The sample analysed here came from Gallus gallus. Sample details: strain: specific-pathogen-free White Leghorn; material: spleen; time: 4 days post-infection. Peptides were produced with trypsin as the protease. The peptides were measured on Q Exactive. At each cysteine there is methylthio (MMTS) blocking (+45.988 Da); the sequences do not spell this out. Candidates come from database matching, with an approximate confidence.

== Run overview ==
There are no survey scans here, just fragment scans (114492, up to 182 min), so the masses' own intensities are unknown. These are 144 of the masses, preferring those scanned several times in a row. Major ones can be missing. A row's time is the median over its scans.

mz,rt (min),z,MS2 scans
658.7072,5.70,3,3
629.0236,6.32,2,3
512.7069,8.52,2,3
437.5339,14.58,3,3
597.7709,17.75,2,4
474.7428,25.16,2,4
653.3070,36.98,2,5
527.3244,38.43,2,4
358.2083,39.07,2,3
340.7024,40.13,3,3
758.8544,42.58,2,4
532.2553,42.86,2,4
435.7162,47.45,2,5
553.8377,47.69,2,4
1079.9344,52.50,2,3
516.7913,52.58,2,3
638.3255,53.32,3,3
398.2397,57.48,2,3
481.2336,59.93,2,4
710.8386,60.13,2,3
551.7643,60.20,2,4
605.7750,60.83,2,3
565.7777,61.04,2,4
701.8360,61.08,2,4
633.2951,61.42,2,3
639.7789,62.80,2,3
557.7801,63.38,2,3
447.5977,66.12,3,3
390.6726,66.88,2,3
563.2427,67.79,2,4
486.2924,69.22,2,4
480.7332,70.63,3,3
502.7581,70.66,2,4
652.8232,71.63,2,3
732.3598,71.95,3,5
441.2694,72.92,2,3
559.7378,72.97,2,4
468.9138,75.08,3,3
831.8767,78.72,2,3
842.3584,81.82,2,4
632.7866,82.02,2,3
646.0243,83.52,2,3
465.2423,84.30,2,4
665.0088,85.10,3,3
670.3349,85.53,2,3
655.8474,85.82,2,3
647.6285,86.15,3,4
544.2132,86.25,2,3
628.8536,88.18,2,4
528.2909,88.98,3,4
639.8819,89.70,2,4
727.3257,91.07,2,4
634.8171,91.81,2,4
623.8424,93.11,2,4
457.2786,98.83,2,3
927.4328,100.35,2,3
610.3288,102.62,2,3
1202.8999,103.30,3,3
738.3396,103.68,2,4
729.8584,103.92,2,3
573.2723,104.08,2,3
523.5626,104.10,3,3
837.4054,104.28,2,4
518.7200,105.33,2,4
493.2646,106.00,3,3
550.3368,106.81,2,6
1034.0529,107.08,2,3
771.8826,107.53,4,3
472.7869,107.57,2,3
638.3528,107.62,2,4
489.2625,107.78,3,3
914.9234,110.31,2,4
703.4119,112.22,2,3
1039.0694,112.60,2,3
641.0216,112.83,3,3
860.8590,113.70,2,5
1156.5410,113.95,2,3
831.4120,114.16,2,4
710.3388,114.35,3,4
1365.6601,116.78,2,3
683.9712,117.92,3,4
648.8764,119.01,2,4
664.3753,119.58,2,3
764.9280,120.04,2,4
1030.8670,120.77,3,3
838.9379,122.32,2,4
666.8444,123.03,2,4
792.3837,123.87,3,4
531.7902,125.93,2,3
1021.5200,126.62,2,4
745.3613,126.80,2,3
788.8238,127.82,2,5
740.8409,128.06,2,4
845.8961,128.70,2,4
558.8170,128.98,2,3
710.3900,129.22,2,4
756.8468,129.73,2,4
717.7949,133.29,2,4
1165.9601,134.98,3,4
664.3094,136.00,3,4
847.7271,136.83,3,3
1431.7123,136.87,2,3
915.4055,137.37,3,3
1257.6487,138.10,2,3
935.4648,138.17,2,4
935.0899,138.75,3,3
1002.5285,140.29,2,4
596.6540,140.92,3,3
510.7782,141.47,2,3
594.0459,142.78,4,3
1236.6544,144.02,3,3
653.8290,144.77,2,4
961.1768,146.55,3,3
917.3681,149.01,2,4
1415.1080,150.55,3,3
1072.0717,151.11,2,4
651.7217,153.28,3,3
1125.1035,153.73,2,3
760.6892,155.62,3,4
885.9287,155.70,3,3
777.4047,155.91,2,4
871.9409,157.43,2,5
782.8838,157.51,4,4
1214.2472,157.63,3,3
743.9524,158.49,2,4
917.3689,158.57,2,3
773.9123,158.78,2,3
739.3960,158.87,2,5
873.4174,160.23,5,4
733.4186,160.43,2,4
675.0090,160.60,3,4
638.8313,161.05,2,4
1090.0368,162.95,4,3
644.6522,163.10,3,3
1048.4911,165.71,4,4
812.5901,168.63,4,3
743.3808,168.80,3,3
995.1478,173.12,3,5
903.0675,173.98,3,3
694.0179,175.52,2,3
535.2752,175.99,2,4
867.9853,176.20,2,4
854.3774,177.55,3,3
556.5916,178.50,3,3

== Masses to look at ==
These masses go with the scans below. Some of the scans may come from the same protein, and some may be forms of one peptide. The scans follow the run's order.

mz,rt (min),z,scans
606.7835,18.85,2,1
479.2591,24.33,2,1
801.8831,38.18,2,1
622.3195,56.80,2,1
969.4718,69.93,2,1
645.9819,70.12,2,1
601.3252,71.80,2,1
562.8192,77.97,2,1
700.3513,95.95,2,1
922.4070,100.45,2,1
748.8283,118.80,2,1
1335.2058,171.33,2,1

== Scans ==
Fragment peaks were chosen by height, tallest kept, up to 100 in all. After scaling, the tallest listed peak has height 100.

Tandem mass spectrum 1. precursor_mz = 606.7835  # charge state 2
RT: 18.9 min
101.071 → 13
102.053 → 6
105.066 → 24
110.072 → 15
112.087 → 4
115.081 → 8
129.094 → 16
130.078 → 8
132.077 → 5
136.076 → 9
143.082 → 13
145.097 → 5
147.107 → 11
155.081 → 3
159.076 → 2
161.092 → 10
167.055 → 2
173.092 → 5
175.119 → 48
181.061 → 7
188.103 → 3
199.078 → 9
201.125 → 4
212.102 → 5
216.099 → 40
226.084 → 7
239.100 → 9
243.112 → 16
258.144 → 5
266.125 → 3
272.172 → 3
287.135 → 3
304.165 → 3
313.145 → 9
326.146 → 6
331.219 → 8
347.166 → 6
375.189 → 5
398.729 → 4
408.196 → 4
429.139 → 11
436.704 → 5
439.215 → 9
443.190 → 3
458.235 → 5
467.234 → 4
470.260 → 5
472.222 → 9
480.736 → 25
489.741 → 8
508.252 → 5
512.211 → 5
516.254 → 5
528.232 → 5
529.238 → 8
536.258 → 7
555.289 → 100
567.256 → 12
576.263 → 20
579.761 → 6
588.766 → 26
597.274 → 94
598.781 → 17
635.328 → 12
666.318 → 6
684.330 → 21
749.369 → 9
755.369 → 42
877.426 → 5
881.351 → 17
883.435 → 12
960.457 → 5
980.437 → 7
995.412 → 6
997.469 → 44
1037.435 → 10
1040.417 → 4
Best candidate: SQNQAEPGPER 99%
Marked peaks:
imm. Q 101.071
imm. R-NH3 112.087
y1 175.119
a2 188.103
b2 216.099
y2-NH3 287.135
y2 304.165
internal NQAE 443.190
y4 458.235
b5-NH3 512.211
b5 529.238
y5 555.289
y6-H2O 666.318
y6 684.330
y7 755.369
y8 883.435
y9-NH3 980.437
y9 997.469

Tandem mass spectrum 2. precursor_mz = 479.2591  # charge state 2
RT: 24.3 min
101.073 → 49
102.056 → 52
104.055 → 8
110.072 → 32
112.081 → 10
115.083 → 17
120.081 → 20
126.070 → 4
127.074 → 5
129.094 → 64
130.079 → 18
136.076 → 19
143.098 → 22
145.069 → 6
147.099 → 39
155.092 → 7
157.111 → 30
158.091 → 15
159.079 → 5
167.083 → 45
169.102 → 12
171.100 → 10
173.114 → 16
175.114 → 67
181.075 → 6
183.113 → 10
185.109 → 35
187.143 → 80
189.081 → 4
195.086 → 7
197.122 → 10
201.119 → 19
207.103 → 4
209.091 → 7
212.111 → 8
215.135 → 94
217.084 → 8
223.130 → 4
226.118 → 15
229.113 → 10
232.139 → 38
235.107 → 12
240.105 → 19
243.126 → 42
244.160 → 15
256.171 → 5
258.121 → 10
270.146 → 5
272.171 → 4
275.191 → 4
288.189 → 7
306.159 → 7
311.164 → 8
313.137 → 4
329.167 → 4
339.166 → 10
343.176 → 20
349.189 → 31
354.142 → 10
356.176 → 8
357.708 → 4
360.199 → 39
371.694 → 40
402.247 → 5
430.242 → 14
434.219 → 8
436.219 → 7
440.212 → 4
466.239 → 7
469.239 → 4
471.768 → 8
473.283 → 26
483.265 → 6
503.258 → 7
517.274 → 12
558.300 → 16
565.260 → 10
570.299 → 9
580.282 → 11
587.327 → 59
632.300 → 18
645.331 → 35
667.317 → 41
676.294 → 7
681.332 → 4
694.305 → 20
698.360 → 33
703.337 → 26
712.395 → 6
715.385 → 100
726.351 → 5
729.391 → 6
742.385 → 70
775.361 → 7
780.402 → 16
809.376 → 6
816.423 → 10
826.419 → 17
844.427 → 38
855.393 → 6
Best candidate: LEQNLQGR 99%
Marked peaks:
imm. E 102.056
y1-NH3 158.091
y2 232.139
y3-NH3 343.176
y3 360.199
y4 473.283
y5-NH3 570.299
y5 587.327
y6-NH3 698.360
y6 715.385
y7-H2O 826.419
y7 844.427

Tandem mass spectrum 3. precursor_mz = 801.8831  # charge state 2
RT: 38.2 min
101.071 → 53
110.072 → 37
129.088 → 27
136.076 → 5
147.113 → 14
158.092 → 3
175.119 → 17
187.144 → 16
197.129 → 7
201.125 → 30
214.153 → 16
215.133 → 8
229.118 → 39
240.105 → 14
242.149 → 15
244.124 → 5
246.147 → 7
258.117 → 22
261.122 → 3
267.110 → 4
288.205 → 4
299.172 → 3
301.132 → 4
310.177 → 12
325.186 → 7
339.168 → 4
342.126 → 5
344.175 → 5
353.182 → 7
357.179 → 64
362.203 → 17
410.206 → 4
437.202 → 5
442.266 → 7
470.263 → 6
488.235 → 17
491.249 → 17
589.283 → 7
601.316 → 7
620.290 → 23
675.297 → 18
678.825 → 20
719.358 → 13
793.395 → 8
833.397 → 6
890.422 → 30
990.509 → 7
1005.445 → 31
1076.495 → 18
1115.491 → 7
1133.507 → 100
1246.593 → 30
Best candidate: VEQLGADGNVEESQK 99%
Marked peaks:
imm. Q 101.071
y1 147.113
a2 201.125
internal QL-CO 214.153
b2 229.118
internal QL 242.149
internal QLG 299.172
b3-H2O 339.168
b3 357.179
y3 362.203
y8-NH3++ 437.202
a4 442.266
b4 470.263
y4 491.249
y5 620.290
y13-H2O++ 678.825
y6 719.358
y7 833.397
y8 890.422
y9 1005.445
y10 1076.495
y11-H2O 1115.491
y11 1133.507
y12 1246.593

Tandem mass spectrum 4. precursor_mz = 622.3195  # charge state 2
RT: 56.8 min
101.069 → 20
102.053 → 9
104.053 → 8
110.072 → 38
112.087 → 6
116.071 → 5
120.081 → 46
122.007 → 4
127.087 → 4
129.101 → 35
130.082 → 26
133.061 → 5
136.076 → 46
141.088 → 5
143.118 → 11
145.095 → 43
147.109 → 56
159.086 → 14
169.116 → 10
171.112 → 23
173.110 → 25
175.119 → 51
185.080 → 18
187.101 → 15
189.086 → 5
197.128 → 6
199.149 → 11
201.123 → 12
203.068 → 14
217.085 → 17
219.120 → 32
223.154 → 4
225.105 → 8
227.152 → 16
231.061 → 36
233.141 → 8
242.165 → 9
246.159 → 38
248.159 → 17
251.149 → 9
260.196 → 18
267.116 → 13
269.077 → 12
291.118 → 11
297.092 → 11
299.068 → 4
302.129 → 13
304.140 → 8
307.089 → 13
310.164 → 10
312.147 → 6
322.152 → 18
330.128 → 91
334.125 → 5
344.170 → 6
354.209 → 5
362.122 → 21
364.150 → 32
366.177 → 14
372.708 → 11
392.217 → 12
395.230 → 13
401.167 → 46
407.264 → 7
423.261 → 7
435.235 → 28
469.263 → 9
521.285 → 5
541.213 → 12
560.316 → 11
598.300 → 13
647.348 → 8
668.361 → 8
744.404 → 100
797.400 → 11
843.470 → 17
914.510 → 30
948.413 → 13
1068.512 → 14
Best candidate: DDVAVPSHLYK 98%
Marked peaks:
imm. H 110.072
y1-H2O 129.101
imm. Y 136.076
a2 203.068
b2 231.061
internal PSH-H2O 304.140
internal PSH 322.152
b3 330.128
y6++ 372.708
b4 401.167
y3 423.261
internal PSHL 435.235
y4 560.316
internal PSHLY 598.300
y5 647.348
y6 744.404
y7 843.470
y8 914.510

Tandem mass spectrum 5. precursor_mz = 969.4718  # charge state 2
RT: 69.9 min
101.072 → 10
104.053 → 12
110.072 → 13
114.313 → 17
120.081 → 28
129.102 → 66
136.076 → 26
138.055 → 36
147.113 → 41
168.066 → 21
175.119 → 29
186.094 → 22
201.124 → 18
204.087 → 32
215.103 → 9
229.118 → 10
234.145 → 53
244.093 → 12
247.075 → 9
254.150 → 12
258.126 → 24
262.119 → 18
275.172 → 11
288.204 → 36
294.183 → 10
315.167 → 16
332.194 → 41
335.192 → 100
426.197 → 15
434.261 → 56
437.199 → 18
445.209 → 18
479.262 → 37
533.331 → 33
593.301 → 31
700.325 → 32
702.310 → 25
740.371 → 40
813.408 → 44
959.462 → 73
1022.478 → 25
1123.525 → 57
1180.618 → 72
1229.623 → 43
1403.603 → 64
Best candidate: KGEEQQLTDQMDVVTSK as its M+2 isotope 99%
Marked peaks:
imm. Q 101.072
imm. M 104.053
y1-H2O 129.102
y1 147.113
internal VT 201.124
internal DV 215.103
y2 234.145
internal DQ 244.093
internal MD 247.075
b3 315.167
y3 335.192
b4-H2O 426.197
y4 434.261
internal MDVV 445.209
y5 533.331
b6 700.325
b12++ 702.310
b7 813.408
parent-H2O++ 959.462
y9 1022.478
y10 1123.525
b12 1403.603

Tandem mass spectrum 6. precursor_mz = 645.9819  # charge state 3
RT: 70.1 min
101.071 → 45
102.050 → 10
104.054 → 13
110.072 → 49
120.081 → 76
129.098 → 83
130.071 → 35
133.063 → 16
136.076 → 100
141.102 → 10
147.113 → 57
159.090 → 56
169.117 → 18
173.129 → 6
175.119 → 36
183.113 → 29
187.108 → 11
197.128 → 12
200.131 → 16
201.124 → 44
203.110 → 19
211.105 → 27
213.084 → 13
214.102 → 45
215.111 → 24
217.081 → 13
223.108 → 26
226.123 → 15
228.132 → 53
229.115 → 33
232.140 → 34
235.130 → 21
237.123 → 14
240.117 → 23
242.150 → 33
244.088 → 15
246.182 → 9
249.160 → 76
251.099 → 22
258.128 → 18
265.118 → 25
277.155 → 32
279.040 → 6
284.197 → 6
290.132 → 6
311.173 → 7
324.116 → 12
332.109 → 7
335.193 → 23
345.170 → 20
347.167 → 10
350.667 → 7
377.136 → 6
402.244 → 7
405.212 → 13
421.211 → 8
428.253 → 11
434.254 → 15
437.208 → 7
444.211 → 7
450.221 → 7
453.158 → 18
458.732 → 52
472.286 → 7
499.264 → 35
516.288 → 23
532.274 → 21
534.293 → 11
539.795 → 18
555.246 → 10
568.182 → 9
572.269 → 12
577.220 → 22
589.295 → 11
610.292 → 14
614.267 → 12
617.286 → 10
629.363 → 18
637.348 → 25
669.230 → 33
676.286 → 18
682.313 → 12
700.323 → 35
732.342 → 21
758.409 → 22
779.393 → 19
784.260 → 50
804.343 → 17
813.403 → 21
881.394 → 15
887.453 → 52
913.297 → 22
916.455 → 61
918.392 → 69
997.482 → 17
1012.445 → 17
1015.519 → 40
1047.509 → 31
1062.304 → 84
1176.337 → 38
Best candidate: KGEEQQLTDQMDVVTSK 90%
Marked peaks:
imm. Q 101.071
imm. M 104.054
y1 147.113
y3 335.193
b6++ 350.667
y4 434.254
b4 444.211
b5-NH3 555.246
b5 572.269
y11-NH3++ 610.292
b6-H2O 682.313
b6 700.323
y7 779.393
b7 813.403
b9-NH3 1012.445
Looks chimeric with: YLQEEININR (2+), giving y1 175.119, b2 277.155, y3 402.244, b3 405.212, y4 516.288, y7 887.453, y8 1015.519

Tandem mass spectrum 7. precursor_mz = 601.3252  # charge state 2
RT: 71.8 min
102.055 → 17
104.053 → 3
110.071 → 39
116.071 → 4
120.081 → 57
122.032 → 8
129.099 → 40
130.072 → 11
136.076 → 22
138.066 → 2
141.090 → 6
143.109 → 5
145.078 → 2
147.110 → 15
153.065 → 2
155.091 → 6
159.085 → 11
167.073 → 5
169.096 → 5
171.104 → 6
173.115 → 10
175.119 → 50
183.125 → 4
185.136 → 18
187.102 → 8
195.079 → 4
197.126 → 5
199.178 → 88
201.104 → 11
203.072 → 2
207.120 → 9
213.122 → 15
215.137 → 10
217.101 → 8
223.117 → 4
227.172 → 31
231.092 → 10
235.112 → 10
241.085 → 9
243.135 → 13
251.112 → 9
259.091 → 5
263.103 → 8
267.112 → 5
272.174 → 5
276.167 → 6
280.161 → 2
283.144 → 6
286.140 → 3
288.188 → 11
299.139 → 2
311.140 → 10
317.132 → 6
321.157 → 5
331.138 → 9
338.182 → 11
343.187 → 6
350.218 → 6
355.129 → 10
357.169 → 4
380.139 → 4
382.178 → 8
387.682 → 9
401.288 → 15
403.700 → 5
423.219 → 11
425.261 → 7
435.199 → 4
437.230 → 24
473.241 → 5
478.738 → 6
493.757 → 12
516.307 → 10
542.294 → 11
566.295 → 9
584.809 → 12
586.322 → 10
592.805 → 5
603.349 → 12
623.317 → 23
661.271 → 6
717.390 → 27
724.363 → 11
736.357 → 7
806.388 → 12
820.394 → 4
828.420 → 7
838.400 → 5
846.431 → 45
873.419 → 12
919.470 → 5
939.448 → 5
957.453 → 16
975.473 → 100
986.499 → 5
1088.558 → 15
Best candidate: LLEENSDLIR 99%
Marked peaks:
imm. E 102.055
y1 175.119
a2 199.178
b2 227.172
y3 401.288
y5-NH3 586.322
y5 603.349
y6 717.390
y7-H2O 828.420
y7 846.431
y8 975.473
y9 1088.558
Looks chimeric with: VLHEAEGHIVTCETNTGEVYR (4+), giving y2 338.182, b3 350.218, y4 566.295, y5 623.317, y6 724.363, b7 736.357, y7 838.400, b8 873.419, y8 939.448, b9 986.499

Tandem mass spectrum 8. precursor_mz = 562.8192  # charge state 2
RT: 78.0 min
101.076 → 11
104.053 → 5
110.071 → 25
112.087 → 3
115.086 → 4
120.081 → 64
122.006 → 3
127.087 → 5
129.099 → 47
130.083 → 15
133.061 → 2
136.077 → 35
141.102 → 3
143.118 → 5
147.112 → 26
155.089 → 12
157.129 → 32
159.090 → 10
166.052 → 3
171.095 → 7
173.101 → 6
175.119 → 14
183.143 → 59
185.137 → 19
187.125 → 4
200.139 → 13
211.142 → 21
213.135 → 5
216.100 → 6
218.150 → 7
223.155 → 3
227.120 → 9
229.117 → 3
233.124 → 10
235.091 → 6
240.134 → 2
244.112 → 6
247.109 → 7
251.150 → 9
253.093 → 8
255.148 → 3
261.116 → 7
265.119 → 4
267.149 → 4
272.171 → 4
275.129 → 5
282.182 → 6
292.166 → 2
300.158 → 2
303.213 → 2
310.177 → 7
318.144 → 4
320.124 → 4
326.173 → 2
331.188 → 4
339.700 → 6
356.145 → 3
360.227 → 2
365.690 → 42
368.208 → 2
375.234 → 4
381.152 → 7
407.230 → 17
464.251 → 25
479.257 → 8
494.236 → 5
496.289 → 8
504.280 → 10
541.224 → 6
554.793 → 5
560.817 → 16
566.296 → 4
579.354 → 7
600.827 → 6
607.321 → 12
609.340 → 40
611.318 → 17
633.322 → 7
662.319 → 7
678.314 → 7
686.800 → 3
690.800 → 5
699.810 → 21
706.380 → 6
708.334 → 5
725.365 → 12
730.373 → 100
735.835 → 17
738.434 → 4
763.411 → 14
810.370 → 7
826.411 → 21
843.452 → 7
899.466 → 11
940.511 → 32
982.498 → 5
Best candidate: ALPLPEEVTR 99%
Marked peaks:
imm. R-NH3 112.087
y1 175.119
b3 282.182
y6++ 365.690
y3 375.234
y4 504.280
y5 633.322
y6 730.373
y7 843.452
y8 940.511
Looks chimeric with: LLHDQVGVTNFGPYK (3+), giving y1 147.112, y2 310.177, y3 407.230, y4 464.251, b5 607.321, y5 611.318, y6 725.365, b7 763.411, y7 826.411, y9 982.498

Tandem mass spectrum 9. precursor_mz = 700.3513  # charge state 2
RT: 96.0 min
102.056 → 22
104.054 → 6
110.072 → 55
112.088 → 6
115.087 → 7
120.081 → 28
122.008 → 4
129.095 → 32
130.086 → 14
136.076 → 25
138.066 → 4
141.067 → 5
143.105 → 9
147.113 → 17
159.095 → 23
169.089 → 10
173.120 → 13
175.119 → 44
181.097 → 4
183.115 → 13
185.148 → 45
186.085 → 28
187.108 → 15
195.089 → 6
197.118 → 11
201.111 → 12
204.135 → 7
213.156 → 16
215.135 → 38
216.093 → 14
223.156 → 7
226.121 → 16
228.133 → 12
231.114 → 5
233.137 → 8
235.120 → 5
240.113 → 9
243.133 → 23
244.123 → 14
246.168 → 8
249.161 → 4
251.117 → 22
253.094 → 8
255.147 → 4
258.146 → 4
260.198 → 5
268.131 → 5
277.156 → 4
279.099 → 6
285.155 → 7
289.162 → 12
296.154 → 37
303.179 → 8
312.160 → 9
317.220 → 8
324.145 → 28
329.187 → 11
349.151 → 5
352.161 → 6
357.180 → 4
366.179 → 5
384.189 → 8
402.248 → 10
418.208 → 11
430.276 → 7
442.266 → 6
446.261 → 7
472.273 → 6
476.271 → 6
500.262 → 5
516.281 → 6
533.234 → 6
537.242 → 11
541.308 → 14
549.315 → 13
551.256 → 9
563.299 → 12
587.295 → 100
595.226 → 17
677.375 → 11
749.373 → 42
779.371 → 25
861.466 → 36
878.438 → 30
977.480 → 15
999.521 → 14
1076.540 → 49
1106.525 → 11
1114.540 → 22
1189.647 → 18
Best candidate: NAVDHIWSFGPR as its M+1 isotope 99%
Marked peaks:
imm. H 110.072
imm. R-NH3 112.088
imm. F 120.081
y1 175.119
b2 186.085
y2-NH3 255.147
b3-NH3 268.131
b3 285.155
y3 329.187
internal VDH 352.161
y6-H2O++ 366.179
y4 476.271
y8++ 500.262
b5 537.242
y5 563.299
y6 749.373
y8 999.521
y9 1114.540

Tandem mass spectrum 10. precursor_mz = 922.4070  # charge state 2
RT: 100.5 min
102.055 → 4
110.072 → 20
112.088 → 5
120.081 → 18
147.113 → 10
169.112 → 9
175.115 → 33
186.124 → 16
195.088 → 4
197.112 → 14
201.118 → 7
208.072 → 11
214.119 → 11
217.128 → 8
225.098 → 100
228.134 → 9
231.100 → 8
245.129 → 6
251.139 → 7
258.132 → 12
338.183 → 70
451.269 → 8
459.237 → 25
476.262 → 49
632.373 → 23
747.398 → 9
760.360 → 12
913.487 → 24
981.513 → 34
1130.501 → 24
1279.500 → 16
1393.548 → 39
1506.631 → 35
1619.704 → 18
Best candidate: SHLLNCCPHDVLSGTR 99%
Marked peaks:
imm. H 110.072
imm. R-NH3 112.088
b2 225.098
internal LN 228.134
b3 338.183
b4 451.269
y6 632.373
y7 747.398
y9 981.513
y10 1130.501
y11 1279.500
y12 1393.548
y13 1506.631
y14 1619.704

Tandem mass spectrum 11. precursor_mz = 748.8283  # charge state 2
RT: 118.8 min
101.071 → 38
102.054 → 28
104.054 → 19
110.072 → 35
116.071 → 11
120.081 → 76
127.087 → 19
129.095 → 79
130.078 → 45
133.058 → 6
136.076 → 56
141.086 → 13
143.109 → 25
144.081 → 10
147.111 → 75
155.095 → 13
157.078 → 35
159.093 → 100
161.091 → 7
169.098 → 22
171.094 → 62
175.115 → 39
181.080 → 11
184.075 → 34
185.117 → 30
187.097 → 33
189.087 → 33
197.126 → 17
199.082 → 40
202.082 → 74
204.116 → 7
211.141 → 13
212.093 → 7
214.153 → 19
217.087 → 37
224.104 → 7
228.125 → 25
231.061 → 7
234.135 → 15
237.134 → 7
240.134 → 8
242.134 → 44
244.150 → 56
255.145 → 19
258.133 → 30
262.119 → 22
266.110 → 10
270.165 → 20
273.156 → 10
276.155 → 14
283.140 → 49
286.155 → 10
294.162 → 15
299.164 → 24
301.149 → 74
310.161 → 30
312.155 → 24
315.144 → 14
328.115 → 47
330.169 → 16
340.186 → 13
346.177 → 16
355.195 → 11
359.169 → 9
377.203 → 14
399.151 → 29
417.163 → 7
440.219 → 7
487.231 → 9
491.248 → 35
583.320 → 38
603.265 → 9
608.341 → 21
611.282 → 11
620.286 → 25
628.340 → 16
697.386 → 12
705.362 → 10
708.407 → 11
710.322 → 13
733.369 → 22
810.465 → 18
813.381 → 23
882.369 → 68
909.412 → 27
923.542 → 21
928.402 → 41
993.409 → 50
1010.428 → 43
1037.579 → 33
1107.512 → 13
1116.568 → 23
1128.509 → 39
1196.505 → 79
Best candidate: NSVWQCLENTEK 99%
Marked peaks:
imm. Q 101.071
imm. E 102.054
y1 147.111
imm. W 159.093
b2 202.082
a3 273.156
y2 276.155
b3-H2O 283.140
b3 301.149
y3 377.203
b4 487.231
y4 491.248
y5-NH3 603.265
y5 620.286
y6 733.369
y7 882.369
y8-NH3 993.409
y8 1010.428
y9 1196.505

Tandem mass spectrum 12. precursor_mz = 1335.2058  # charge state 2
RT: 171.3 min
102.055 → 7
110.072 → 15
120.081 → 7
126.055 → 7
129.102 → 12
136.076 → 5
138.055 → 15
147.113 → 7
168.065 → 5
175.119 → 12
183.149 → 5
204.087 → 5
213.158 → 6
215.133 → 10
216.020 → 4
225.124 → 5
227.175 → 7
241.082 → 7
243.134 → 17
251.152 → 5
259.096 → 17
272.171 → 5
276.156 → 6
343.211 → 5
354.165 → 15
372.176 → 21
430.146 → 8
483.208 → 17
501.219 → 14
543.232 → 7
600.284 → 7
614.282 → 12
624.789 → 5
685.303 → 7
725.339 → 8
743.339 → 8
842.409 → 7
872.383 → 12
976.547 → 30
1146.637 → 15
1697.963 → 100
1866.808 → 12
Best candidate: ELEELEEVPAGNVLGIGGLQDFVLK as its M+1 isotope 90%
Marked peaks:
a1 102.055
imm. F 120.081
y1-H2O 129.102
y1 147.113
internal VL 213.158
b2-H2O 225.124
b2 243.134
b3-H2O 354.165
b3 372.176
b4-H2O 483.208
b4 501.219
b6-H2O 725.339
b6 743.339
b7 872.383
y9 976.547
y17 1697.963

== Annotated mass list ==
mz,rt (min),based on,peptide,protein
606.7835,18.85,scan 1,SQNQAEPGPER,EXOG
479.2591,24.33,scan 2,LEQNLQGR,EFL1
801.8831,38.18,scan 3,VEQLGADGNVEESQK,LUC7L2
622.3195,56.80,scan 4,DDVAVPSHLYK,EXOG
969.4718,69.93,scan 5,KGEEQQLTDQMDVVTSK as its M+2 isotope,EFL1
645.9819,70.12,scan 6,KGEEQQLTDQMDVVTSK,EFL1
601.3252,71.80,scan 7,LLEENSDLIR,EFL1
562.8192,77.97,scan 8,ALPLPEEVTR,EFL1
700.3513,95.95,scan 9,NAVDHIWSFGPR as its M+1 isotope,EFL1
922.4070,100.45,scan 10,SHLLNCCPHDVLSGTR,LUC7L2
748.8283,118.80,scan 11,NSVWQCLENTEK,EFL1
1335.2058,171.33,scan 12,ELEELEEVPAGNVLGIGGLQDFVLK as its M+1 isotope,EFL1

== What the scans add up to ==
- Scans 1 and 4: 2 peptides of Nuclease EXOG, mitochondrial (EXOG, A0A8V1AEK3). These scans cover residues 54-64 and 234-244 of its 382 residues.
- Scans 2, 5, 6, 7, 8, 9, 11 and 12: 7 peptides of Elongation factor-like GTPase 1 (EFL1, F1NZK8). These scans cover residues 481-497, 573-597, 758-777, 810-817, 821-832 and 848-859 of its 1139 residues.
- Scans 3 and 10: 2 peptides of LUC7 like 2, pre-mRNA splicing factor (LUC7L2, Q5ZLW7). These scans cover residues 38-53 and 140-154 of its 398 residues.